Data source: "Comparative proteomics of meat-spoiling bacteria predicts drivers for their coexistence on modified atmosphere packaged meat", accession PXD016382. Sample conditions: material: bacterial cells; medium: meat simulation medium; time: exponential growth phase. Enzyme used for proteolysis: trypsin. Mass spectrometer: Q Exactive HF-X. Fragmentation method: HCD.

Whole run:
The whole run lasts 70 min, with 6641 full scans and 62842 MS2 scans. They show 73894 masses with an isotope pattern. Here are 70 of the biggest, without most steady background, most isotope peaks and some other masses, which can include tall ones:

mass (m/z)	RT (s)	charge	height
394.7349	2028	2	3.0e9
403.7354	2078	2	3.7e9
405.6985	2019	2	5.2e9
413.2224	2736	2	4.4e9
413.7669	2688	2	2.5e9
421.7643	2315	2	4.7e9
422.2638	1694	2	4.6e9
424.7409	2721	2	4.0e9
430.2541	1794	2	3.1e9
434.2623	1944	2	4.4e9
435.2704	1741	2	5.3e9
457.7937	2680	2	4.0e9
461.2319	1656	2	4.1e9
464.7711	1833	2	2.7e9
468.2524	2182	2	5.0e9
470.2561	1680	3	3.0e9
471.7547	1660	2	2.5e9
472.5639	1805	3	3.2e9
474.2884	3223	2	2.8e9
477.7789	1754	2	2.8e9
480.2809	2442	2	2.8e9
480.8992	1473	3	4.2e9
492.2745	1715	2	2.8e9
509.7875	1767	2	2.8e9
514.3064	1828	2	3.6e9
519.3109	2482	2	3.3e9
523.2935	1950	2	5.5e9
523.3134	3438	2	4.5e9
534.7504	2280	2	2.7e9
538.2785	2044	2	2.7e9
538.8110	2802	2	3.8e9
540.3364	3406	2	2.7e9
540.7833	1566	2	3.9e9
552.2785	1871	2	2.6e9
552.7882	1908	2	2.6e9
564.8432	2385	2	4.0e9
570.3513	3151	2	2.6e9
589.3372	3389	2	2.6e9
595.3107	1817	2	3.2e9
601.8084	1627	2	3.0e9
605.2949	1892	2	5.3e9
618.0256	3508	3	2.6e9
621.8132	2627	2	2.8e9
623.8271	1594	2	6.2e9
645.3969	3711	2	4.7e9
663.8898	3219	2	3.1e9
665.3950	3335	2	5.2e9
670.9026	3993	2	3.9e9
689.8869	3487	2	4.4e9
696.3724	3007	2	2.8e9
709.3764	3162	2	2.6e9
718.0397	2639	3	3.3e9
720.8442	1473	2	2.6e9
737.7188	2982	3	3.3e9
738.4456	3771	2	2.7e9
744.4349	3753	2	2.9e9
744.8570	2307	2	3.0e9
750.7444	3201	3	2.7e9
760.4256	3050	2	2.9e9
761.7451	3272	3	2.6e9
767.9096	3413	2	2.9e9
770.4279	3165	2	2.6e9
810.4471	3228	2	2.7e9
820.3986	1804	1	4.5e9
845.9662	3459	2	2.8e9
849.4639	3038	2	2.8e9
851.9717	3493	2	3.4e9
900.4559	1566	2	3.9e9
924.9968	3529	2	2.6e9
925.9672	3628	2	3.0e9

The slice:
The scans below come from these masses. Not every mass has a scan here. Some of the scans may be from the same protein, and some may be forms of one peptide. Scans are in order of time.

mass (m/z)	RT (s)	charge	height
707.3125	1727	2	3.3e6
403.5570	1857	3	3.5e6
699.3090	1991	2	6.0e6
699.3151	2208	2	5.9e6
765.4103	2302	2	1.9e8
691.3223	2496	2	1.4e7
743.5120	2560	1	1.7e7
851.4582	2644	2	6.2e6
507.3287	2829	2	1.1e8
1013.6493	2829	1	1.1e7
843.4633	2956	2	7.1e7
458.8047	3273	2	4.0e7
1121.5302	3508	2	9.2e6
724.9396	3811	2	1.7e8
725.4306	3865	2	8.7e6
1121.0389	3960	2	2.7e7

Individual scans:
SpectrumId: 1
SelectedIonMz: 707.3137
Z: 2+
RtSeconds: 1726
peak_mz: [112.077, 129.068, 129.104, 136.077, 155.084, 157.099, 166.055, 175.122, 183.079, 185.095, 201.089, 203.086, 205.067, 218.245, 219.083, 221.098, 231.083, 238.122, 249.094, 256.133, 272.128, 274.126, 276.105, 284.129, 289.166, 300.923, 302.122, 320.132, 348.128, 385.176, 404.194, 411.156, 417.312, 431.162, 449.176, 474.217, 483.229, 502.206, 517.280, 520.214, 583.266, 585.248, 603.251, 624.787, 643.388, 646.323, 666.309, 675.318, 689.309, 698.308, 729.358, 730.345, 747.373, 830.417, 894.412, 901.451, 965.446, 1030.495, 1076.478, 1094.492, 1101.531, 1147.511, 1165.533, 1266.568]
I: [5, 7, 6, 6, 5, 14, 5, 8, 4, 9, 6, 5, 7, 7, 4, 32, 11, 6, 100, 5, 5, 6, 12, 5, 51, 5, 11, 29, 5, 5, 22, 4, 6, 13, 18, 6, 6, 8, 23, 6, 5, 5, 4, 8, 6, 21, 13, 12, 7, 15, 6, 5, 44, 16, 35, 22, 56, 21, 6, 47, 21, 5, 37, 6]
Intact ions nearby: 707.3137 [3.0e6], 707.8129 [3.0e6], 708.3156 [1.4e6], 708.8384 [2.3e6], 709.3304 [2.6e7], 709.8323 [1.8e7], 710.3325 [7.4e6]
Labelled peaks: 175.122 (y1), 289.166 (y2), 404.194 (y3), 517.280 (y4), 646.323 (y5), 747.373 (y6), 894.412 (y7), 965.446 (y8), 483.229 (y8++), 1094.492 (y9), 1165.533 (y10), 583.266 (y10++), 1266.568 (y11), 249.094 (b2), 320.132 (b3), 449.176 (b4), 520.214 (b5), 729.358 (y6-H2O), 730.345 (y6-NH3), 830.417 (y7-CH4SO), 901.451 (y8-CH4SO), 1030.495 (y9-CH4SO), 1076.478 (y9-H2O), 1101.531 (y10-CH4SO), 1147.511 (y10-H2O), 624.787 (y11-H2O++), 185.095 (b2-CH4SO), 231.083 (b2-H2O), 256.133 (b3-CH4SO), 302.122 (b3-H2O), 385.176 (b4-CH4SO), 431.162 (b4-H2O), 502.206 (b5-H2O), 603.251 (b6-CH4SO), 221.098 (a2), 675.318 (precursor-CH4SO++), 698.308 (precursor-H2O++), 183.079 (int(AE-H2O)), 201.089 (int(AE)), 219.083 (int(AM[Oxidation])), 272.128 (int(AEA)), 348.128 (int(EAM[Oxidation]))
Top candidate: M[Oxidation]TAEAM[Oxidation]TELDNR (firm, 99%)

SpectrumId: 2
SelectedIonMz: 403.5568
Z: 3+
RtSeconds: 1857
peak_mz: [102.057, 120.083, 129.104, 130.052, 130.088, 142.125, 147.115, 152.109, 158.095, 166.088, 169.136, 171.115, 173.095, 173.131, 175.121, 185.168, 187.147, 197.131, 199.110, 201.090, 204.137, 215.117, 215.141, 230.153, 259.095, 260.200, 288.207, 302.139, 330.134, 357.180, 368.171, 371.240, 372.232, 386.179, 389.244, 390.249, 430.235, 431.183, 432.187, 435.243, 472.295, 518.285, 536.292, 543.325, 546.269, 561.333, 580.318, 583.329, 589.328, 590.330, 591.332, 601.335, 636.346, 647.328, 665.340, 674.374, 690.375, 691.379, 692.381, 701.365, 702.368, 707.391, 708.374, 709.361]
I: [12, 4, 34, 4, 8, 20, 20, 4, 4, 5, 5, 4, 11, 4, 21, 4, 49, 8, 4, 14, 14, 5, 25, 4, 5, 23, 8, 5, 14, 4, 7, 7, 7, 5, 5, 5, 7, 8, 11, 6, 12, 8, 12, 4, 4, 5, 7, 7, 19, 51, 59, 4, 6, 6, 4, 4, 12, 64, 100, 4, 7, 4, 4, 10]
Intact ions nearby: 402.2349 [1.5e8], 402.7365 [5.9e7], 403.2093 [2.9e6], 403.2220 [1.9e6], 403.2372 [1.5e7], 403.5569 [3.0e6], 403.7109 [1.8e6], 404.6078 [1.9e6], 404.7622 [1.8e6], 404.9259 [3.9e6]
Labelled peaks: -
Top candidate: no peptide assigned

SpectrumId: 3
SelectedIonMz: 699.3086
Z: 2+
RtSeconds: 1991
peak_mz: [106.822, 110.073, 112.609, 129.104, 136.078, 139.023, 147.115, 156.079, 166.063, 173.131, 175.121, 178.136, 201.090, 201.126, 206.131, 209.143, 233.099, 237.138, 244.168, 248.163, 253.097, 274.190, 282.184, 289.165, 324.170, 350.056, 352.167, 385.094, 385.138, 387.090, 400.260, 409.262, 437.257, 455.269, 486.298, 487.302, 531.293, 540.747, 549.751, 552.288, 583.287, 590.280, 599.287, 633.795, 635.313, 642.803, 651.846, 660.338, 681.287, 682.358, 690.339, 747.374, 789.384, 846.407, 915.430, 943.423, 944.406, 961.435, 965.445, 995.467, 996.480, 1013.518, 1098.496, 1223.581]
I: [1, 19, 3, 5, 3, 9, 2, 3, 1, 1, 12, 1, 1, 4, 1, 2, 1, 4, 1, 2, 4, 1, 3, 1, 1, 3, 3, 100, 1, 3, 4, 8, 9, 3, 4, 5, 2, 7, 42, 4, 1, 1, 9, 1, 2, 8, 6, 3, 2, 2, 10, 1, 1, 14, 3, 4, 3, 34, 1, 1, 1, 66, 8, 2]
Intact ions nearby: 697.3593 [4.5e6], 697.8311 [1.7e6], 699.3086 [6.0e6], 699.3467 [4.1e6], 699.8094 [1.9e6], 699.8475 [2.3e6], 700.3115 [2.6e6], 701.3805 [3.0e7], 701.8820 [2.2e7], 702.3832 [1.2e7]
Relative to scan 1, the neutral mass is about 16.01 Da lighter. Shared peaks include scan 1's y1, y2, y6 and y8.
Labelled peaks: 175.121 (y1), 289.165 (y2), 747.374 (y6), 965.445 (y8), 633.795 (y11++), 233.099 (b2)
Top candidate: MTAEAM[Oxidation]TELDNR (good, 90%)

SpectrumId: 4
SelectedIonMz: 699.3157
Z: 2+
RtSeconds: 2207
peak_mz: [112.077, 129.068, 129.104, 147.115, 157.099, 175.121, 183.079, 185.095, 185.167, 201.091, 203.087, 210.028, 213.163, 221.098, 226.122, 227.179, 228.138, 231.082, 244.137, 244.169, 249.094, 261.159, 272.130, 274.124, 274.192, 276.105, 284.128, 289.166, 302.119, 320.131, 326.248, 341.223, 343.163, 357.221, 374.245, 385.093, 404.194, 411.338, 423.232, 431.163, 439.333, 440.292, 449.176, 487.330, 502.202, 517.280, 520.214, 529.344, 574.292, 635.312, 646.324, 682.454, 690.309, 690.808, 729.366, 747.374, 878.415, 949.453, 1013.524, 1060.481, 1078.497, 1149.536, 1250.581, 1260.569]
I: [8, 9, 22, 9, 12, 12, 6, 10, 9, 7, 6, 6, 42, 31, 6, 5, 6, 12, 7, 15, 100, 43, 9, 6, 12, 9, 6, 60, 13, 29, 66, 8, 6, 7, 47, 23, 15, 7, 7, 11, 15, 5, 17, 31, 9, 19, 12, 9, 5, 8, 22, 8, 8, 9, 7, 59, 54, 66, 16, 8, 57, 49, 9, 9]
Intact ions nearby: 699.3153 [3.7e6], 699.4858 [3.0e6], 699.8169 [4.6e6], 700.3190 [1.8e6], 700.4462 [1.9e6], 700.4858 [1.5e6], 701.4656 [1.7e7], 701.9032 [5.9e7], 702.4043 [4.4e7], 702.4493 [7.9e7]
Same precursor as scan 3, but 4 min later. A modification may sit on another residue here, which would move the fragments between the two sites. Recurring here: that scan's y1, y2 and y6.
Labelled peaks: 175.121 (y1), 289.166 (y2), 404.194 (y3), 517.280 (y4), 646.324 (y5), 747.374 (y6), 878.415 (y7), 949.453 (y8), 1078.497 (y9), 1149.536 (y10), 1250.581 (y11), 249.094 (b2), 320.131 (b3), 449.176 (b4), 520.214 (b5), 729.366 (y6-H2O), 1060.481 (y9-H2O), 185.095 (b2-CH4SO), 231.082 (b2-H2O), 302.119 (b3-H2O), 431.163 (b4-H2O), 502.202 (b5-H2O), 221.098 (a2), 690.309 (precursor-H2O++), 690.808 (precursor-NH3++), 183.079 (int(AE-H2O)), 201.091 (int(AE)), 203.087 (int(AM)), 343.163 (int(LDN))
Top candidate: M[Oxidation]TAEAMTELDNR (firm, 99%)

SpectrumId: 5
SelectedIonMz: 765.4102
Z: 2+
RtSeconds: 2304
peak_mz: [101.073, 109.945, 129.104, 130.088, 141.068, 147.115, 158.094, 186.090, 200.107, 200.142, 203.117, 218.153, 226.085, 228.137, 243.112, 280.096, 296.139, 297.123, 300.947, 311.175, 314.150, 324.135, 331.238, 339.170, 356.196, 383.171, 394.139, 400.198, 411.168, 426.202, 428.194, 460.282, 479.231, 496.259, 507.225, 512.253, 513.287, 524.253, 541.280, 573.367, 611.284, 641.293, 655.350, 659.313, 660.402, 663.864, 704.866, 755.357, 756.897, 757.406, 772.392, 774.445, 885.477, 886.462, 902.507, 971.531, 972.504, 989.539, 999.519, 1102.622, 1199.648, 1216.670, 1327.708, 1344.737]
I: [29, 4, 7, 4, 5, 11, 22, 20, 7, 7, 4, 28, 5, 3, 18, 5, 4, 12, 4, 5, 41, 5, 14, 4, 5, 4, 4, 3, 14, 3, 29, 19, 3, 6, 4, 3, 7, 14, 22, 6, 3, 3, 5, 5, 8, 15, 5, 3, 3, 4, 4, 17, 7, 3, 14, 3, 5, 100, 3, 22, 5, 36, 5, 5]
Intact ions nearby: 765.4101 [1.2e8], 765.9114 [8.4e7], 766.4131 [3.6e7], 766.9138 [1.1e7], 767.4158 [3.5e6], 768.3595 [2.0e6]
Labelled peaks: 147.115 (y1), 218.153 (y2), 331.238 (y3), 460.282 (y4), 573.367 (y5), 660.402 (y6), 774.445 (y7), 902.507 (y8), 989.539 (y9), 1102.622 (y10), 1216.670 (y11), 1344.737 (y12), 186.090 (b2), 314.150 (b3), 428.194 (b4), 541.280 (b5), 129.104 (y1-H2O), 130.088 (y1-NH3), 200.142 (y2-H2O), 885.477 (y8-NH3), 971.531 (y9-H2O), 972.504 (y9-NH3), 1199.648 (y11-NH3), 1327.708 (y12-NH3), 663.864 (y12-H2O++), 296.139 (b3-H2O), 297.123 (b3-NH3), 411.168 (b4-NH3), 524.253 (b5-NH3), 611.284 (b6-NH3), 158.094 (a2), 400.198 (a4), 513.287 (a5), 756.897 (precursor-NH3++), 200.107 (int(AQ)), 228.137 (int(NI)), 243.112 (int(QN)), 356.196 (int(QNI)), 101.073 (Imm-Q)
Top candidate: NAQNISQNSIEIAK (firm, 99%)

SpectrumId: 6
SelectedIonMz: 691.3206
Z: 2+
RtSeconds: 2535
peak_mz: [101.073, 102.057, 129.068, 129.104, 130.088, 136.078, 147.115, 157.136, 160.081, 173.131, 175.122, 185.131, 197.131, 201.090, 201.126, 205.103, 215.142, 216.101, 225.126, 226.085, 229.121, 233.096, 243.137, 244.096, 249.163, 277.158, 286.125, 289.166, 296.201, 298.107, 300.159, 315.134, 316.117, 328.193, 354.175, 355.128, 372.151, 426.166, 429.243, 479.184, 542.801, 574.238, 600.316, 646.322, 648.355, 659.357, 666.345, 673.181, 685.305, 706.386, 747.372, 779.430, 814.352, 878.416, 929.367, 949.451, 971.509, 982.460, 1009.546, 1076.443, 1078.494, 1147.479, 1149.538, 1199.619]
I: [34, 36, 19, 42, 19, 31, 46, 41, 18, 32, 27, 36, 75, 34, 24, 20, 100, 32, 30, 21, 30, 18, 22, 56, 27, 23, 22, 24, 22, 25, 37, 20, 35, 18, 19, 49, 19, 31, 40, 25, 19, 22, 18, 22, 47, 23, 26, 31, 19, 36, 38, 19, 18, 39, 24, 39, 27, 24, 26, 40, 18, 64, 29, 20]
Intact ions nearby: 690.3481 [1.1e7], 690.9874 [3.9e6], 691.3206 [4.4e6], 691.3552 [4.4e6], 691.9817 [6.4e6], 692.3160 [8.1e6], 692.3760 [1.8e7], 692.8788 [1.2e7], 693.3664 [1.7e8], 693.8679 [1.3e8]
Relative to scan 3, the neutral mass is about 15.98 Da lighter. Shared peaks include scan 3's b2, y1, y2 and y6. Moved by the same mass: scan 3's y8 to 949.451.
Labelled peaks: 175.122 (y1), 289.166 (y2), 646.322 (y5), 747.372 (y6), 878.416 (y7), 949.451 (y8), 1078.494 (y9), 1149.538 (y10), 233.096 (b2), 286.125 (b3-H2O), 205.103 (a2), 102.057 (Imm-E)
Top candidate: MTAEAMTELDNR (firm, 99%)

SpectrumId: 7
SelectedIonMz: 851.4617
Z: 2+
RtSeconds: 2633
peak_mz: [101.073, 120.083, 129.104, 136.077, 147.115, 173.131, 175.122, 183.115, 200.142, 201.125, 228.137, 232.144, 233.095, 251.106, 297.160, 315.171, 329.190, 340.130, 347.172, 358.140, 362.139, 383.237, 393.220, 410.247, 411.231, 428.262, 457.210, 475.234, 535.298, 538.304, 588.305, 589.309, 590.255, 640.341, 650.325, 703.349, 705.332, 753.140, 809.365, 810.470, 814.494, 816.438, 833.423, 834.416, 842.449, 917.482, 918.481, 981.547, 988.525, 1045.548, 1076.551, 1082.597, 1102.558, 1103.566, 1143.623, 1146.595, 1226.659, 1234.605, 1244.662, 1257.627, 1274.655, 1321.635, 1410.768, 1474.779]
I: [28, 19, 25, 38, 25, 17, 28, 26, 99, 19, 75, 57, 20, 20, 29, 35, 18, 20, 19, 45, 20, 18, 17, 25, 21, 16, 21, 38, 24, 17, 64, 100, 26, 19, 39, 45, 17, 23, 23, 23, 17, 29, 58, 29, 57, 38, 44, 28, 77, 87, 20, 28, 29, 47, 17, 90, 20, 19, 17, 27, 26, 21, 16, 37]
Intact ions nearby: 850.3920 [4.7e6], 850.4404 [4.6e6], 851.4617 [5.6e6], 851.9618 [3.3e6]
Labelled peaks: 147.115 (y1), 535.298 (y4), 650.325 (y5), 988.525 (y8), 1045.548 (y9), 1146.595 (y10), 1274.655 (y11), 1474.779 (y13), 228.137 (b2), 315.171 (b3), 129.104 (y1-H2O), 981.547 (y9-CH4SO), 1082.597 (y10-CH4SO), 1257.627 (y11-NH3), 1410.768 (y13-CH4SO), 297.160 (b3-H2O), 410.247 (b4-H2O), 411.231 (b4-NH3), 538.304 (b5-H2O), 640.341 (b6-NH3), 101.073 (a1), 200.142 (a2), 842.449 (precursor-H2O++)
Top candidate: QVSLQTGPQIDM[Oxidation]LQK (firm, 99%)
Likely co-fragmented peptide: YSESMNATILDENGR, 2+, precursor 850.39. Ions: 175.122 (y1), 232.144 (y2), 251.106 (b2), 475.234 (y4), 703.349 (y6), 917.482 (y8), 1102.558 (y10)

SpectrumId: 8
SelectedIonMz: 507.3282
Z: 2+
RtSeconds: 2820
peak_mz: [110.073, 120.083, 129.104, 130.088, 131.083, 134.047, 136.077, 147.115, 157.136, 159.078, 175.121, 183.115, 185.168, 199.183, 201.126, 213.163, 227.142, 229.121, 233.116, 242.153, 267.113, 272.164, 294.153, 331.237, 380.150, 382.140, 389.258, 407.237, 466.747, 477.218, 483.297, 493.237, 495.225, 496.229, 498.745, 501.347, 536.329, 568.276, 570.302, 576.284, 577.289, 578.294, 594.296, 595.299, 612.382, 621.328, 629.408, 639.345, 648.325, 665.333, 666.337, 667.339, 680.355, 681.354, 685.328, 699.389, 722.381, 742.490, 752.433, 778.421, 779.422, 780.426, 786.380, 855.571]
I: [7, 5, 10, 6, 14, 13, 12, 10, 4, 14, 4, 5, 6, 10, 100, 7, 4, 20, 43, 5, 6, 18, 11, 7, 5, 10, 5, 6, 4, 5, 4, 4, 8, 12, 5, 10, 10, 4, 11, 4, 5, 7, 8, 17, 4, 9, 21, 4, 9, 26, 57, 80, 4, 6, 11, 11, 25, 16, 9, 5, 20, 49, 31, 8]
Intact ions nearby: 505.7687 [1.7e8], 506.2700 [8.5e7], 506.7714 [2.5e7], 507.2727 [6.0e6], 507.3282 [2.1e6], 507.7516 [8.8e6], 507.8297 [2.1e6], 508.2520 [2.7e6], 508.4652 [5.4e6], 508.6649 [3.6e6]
Labelled peaks: 147.115 (y1), 331.237 (y3), 501.347 (y5), 629.408 (y6), 742.490 (y7), 855.571 (y8), 159.078 (b2), 272.164 (b3), 129.104 (y1-H2O), 130.088 (y1-NH3), 612.382 (y6-NH3), 131.083 (a2)
Top candidate: SALIQAVAIK (good, 90%)
Likely co-fragmented peptide: EHDLVAIVD, 2+, precursor 505.77. Ions: 134.047 (y1), 233.116 (y2), 267.113 (b2), 382.140 (b3), 495.225 (b4), 594.296 (b5), 665.333 (b6), 778.421 (b7)

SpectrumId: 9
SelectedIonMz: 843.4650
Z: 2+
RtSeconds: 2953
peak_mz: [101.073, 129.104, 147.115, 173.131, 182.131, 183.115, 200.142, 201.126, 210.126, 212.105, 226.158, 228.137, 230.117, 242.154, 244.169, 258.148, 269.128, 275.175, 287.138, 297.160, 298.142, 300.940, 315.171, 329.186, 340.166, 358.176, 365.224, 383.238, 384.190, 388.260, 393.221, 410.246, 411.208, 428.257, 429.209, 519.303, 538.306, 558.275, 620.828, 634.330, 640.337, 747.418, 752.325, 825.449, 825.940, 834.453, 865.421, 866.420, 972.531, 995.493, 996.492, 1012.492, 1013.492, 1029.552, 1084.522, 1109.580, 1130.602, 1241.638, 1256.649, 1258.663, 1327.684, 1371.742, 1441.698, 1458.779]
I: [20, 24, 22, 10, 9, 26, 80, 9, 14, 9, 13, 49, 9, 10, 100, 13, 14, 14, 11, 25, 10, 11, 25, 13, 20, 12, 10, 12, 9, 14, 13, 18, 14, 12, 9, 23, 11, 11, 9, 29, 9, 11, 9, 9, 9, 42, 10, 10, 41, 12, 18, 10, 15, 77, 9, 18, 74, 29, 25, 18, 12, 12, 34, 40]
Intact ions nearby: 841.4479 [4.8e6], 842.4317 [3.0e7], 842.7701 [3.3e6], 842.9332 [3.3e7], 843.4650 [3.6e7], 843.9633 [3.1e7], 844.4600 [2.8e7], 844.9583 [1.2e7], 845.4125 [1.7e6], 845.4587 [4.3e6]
Against scan 7, the neutral mass is about 15.99 Da lighter. The peaks in common include scan 7's b2, b3 and y1. Shifted by that mass: that scan's y4 to 519.303, y5 to 634.330, y8 to 972.531, y9 to 1029.552, y10 to 1130.602.
Labelled peaks: 147.115 (y1), 275.175 (y2), 388.260 (y3), 519.303 (y4), 634.330 (y5), 747.418 (y6), 972.531 (y8), 1029.552 (y9), 1130.602 (y10), 1258.663 (y11), 1371.742 (y12), 1458.779 (y13), 228.137 (b2), 315.171 (b3), 428.257 (b4), 129.104 (y1-H2O), 258.148 (y2-NH3), 1241.638 (y11-NH3), 620.828 (y11-H2O++), 210.126 (b2-H2O), 297.160 (b3-H2O), 298.142 (b3-NH3), 410.246 (b4-H2O), 538.306 (b5-H2O), 640.337 (b6-NH3), 101.073 (a1), 200.142 (a2), 834.453 (precursor-H2O++), 173.131 (int(SL-CO)), 183.115 (int(SL-H2O)), 201.126 (int(SL)), 212.105 (int(QT-H2O)), 230.117 (int(QT)), 242.154 (int(LQ)), 269.128 (int(QTG-H2O)), 287.138 (int(QTG)), 329.186 (int(SLQ)), 384.190 (int(QTGP))
Top candidate: QVSLQTGPQIDMLQK (good, 90%)

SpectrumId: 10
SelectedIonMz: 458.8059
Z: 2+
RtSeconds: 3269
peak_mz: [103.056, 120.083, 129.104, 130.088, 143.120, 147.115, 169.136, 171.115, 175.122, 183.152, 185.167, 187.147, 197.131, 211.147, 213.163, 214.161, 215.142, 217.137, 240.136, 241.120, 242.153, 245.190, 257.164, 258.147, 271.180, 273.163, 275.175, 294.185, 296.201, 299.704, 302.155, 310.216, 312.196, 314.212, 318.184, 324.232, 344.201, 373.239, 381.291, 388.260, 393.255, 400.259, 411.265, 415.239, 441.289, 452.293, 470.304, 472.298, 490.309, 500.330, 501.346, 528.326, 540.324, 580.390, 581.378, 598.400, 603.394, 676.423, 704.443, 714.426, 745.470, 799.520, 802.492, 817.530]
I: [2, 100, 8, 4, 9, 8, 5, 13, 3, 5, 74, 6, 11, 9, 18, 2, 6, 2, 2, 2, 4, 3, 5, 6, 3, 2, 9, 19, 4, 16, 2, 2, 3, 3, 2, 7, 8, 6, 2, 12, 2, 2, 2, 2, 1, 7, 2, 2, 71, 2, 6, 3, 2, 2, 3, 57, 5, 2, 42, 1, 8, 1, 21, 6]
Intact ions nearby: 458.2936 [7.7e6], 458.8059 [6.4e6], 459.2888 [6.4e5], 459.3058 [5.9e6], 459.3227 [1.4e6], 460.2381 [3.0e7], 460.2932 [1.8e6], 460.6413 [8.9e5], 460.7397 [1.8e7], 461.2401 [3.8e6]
Labelled peaks: 147.115 (y1), 294.185 (y2), 393.255 (y3), 490.309 (y4), 603.394 (y5), 704.443 (y6), 817.530 (y7), 213.163 (b2), 314.212 (b3), 129.104 (y1-H2O), 130.088 (y1-NH3), 472.298 (y4-H2O), 799.520 (y7-H2O), 400.259 (y7-H2O++), 296.201 (b3-H2O), 185.167 (a2), 169.136 (int(PV-CO)), 183.152 (int(IP-CO)), 187.147 (int(IT-CO)), 197.131 (int(PV)), 211.147 (int(IP)), 215.142 (int(IT)), 310.216 (int(IPV)), 312.196 (int(TIP)), 344.201 (int(PVF)), 411.265 (int(TIPV)), 120.083 (Imm-F)
Top candidate: VITIPVFK (firm, 99%)

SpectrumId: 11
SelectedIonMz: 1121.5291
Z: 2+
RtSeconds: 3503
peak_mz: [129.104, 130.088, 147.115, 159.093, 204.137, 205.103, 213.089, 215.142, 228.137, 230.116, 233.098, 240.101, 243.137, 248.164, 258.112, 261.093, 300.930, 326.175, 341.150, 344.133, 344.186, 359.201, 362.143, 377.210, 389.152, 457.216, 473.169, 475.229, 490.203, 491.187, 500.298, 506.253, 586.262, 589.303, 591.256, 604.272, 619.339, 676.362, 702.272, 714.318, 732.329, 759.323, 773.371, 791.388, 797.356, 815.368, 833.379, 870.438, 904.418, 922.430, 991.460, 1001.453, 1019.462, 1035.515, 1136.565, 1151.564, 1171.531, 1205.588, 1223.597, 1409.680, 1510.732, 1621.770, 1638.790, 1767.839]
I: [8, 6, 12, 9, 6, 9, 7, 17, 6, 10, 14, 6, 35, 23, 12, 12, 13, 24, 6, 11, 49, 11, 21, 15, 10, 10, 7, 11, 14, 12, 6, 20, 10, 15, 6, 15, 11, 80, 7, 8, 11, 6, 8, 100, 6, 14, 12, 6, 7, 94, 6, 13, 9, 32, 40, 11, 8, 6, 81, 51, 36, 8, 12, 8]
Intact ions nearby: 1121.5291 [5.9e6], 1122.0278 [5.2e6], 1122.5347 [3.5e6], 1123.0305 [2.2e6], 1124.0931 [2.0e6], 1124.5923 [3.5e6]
Labelled peaks: 147.115 (y1), 248.164 (y2), 377.210 (y3), 506.253 (y4), 619.339 (y5), 676.362 (y6), 791.388 (y7), 922.430 (y8), 1035.515 (y9), 1136.565 (y10), 1223.597 (y11), 1409.680 (y12), 1510.732 (y13), 1638.790 (y14), 1767.839 (y15), 243.137 (b2), 344.186 (b3), 475.229 (b4), 604.272 (b5), 732.329 (b6), 833.379 (b7), 1019.462 (b8), 129.104 (y1-H2O), 130.088 (y1-NH3), 359.201 (y3-H2O), 773.371 (y7-H2O), 904.418 (y8-H2O), 1205.588 (y11-H2O), 1621.770 (y14-NH3), 991.460 (y17-H2O++), 326.175 (b3-H2O), 457.216 (b4-H2O), 586.262 (b5-H2O), 714.318 (b6-H2O), 815.368 (b7-H2O), 1001.453 (b8-H2O), 215.142 (a2), 205.103 (int(TM-CO)), 230.116 (int(QT)), 233.098 (int(TM)), 240.101 (int(EQ-H2O)), 258.112 (int(EQ)), 261.093 (int(ME)), 344.133 (int(ETM-H2O)), 362.143 (int(ETM)), 389.152 (int(MEQ)), 490.203 (int(TMEQ)), 491.187 (int(ETME)), 159.093 (Imm-W)
Top candidate: IETMEQTWSTIMN[Deamidated]GLEETK (firm, 99%)

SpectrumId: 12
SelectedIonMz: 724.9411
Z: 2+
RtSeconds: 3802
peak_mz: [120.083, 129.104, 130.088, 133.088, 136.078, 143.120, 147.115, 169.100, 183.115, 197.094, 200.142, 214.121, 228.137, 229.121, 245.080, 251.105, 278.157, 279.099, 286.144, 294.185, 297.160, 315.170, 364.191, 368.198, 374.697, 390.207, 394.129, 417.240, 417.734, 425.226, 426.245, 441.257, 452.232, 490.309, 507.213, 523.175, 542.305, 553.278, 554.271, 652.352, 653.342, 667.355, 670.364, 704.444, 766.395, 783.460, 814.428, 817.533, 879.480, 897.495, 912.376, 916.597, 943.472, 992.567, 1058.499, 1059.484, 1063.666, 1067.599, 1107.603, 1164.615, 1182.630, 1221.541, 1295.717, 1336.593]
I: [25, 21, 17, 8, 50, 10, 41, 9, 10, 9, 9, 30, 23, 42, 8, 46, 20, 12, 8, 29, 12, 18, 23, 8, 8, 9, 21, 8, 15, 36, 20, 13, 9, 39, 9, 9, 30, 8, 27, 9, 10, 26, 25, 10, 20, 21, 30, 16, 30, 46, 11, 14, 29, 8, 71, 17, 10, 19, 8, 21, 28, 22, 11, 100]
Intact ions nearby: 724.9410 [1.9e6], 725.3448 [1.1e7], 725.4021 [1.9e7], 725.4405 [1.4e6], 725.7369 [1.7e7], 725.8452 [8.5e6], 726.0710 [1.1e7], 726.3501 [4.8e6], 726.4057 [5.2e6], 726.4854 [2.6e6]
Relative to scan 10, this peptide measures about 532.27 Da heavier. Recurring here: scan 10's y1, y2, y4, y6 and y7.
Labelled peaks: 147.115 (y1), 294.185 (y2), 490.309 (y4), 704.444 (y6), 817.533 (y7), 916.597 (y8), 1063.666 (y9), 228.137 (b2), 315.170 (b3), 129.104 (y1-H2O), 130.088 (y1-NH3), 297.160 (b3-H2O), 368.198 (b4-H2O), 200.142 (a2), 120.083 (Imm-F)
Top candidate: INSAFVITIPVFK (firm, 99%)

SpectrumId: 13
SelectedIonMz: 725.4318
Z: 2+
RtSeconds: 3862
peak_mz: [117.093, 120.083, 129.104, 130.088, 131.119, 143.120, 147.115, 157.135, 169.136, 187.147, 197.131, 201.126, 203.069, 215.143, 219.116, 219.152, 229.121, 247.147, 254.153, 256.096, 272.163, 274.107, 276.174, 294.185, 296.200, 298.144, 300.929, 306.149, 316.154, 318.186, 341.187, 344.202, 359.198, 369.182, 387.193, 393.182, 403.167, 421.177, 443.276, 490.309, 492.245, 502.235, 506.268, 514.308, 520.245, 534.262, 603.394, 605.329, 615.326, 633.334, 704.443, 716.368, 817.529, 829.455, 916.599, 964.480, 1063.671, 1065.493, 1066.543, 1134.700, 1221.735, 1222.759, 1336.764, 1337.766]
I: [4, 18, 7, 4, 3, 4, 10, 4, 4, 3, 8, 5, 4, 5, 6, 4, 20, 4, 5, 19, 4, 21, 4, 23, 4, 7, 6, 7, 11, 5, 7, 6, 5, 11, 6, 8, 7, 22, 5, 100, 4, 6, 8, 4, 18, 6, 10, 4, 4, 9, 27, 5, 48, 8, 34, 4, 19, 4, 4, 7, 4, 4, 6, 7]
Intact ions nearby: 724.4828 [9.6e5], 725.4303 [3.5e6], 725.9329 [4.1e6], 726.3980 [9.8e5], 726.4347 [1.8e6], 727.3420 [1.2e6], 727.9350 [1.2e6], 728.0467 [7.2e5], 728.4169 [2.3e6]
Compared with scan 12, the neutral mass is about 0.98 Da heavier. The peaks in common include scan 12's y1, y2, y4, y6, y7, y8 and y9. Moved by the same mass: that scan's b2 to 229.121, b3 to 316.154.
Labelled peaks: 147.115 (y1), 294.185 (y2), 490.309 (y4), 603.394 (y5), 704.443 (y6), 817.529 (y7), 916.599 (y8), 1063.671 (y9), 1134.700 (y10), 1221.735 (y11), 1336.764 (y12), 229.121 (b2), 316.154 (b3), 387.193 (b4), 534.262 (b5), 633.334 (b6), 129.104 (y1-H2O), 130.088 (y1-NH3), 276.174 (y2-H2O), 298.144 (b3-H2O), 369.182 (b4-H2O), 615.326 (b6-H2O), 829.455 (b8-H2O), 201.126 (a2), 359.198 (a4), 506.268 (a5), 169.136 (int(PV-CO)), 187.147 (int(IT-CO)), 197.131 (int(PV)), 203.069 (int(N[Deamidated]S)), 215.143 (int(IT)), 219.116 (int(AF)), 219.152 (int(FV-CO)), 247.147 (int(FV)), 256.096 (int(N[Deamidated]SA-H2O)), 274.107 (int(N[Deamidated]SA)), 306.149 (int(SAF)), 318.186 (int(AFV)), 344.202 (int(PVF)), 421.177 (int(N[Deamidated]SAF)), 120.083 (Imm-F), 1337.766 (y12 M+1)
Top candidate: IN[Deamidated]SAFVITIPVFK (firm, 99%)

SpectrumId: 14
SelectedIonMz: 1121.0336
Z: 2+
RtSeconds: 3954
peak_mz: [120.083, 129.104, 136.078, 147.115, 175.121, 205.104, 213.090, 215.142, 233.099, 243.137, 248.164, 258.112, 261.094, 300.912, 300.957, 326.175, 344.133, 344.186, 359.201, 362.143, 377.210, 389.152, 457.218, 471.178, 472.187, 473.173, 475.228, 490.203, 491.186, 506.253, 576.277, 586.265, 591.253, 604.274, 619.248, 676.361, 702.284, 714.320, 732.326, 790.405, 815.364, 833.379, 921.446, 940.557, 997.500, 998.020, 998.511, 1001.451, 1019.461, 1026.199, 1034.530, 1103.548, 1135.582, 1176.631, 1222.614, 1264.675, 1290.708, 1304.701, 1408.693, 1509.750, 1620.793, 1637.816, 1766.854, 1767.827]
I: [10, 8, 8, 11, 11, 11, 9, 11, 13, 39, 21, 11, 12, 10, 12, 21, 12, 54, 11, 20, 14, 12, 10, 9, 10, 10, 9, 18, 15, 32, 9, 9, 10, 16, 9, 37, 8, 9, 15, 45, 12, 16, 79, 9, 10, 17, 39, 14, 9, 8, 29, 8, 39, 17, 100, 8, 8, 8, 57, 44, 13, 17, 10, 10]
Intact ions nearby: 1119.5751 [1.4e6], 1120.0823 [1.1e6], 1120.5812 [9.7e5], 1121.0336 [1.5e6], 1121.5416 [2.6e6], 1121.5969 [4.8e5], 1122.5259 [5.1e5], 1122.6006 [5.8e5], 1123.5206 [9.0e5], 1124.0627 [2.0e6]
Against scan 11, the neutral mass is about 0.99 Da lighter. Shared peaks include that scan's b6, b7, b8, y1, y2, y3, y4 and y6. Moved by the same mass: scan 11's y7 to 790.405, y8 to 921.446, y9 to 1034.530, y10 to 1135.582, y11 to 1222.614.
Labelled peaks: 147.115 (y1), 248.164 (y2), 377.210 (y3), 506.253 (y4), 676.361 (y6), 790.405 (y7), 921.446 (y8), 1034.530 (y9), 1135.582 (y10), 1222.614 (y11), 1408.693 (y12), 1509.750 (y13), 1637.816 (y14), 1766.854 (y15), 243.137 (b2), 344.186 (b3), 475.228 (b4), 604.274 (b5), 732.326 (b6), 833.379 (b7), 1019.461 (b8), 129.104 (y1-H2O), 359.201 (y3-H2O), 1620.793 (y14-NH3), 326.175 (b3-H2O), 457.218 (b4-H2O), 586.265 (b5-H2O), 714.320 (b6-H2O), 815.364 (b7-H2O), 1001.451 (b8-H2O), 215.142 (a2), 576.277 (a5), 205.104 (int(TM-CO)), 233.099 (int(TM)), 258.112 (int(EQ)), 261.094 (int(ME)), 344.133 (int(ETM-H2O)), 362.143 (int(ETM)), 389.152 (int(MEQ)), 490.203 (int(TMEQ)), 491.186 (int(ETME))
Top candidate: IETMEQTWSTIMNGLEETK (good, 90%)

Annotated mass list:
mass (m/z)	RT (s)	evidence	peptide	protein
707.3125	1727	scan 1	M[Oxidation]TAEAM[Oxidation]TELDNR	Toxic anion resistance protein (A0AAW9JS43)
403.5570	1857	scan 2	no label	-
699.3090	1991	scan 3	MTAEAM[Oxidation]TELDNR	Toxic anion resistance protein (A0AAW9JS43)
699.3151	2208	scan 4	M[Oxidation]TAEAMTELDNR	Toxic anion resistance protein (A0AAW9JS43)
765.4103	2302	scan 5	NAQNISQNSIEIAK	Toxic anion resistance protein (A0AAW9JS43)
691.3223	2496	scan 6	MTAEAMTELDNR	Toxic anion resistance protein (A0AAW9JS43)
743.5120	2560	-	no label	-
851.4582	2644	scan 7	QVSLQTGPQIDM[Oxidation]LQK	Toxic anion resistance protein (A0AAW9JS43)
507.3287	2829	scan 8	SALIQAVAIK	Toxic anion resistance protein (A0AAW9JS43)
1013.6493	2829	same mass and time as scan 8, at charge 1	SALIQAVAIK	Toxic anion resistance protein (A0AAW9JS43)
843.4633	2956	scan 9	QVSLQTGPQIDMLQK	Toxic anion resistance protein (A0AAW9JS43)
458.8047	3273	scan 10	VITIPVFK	Toxic anion resistance protein (A0AAW9JS43)
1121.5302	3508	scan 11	IETMEQTWSTIMN[Deamidated]GLEETK	Toxic anion resistance protein (A0AAW9JS43)
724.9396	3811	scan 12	INSAFVITIPVFK	Toxic anion resistance protein (A0AAW9JS43)
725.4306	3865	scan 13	IN[Deamidated]SAFVITIPVFK	Toxic anion resistance protein (A0AAW9JS43)
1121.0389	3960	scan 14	IETMEQTWSTIMNGLEETK	Toxic anion resistance protein (A0AAW9JS43)

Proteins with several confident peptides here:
- Scans 1, 3, 4, 5, 6, 7, 8, 9, 10, 11, 12, 13 and 14: 7 peptides of Toxic anion resistance protein (RAK27_13155, A0AAW9JS43). These scans cover residues 228-242, 251-273, 277-288, 296-309 and 318-336 of its 367 residues.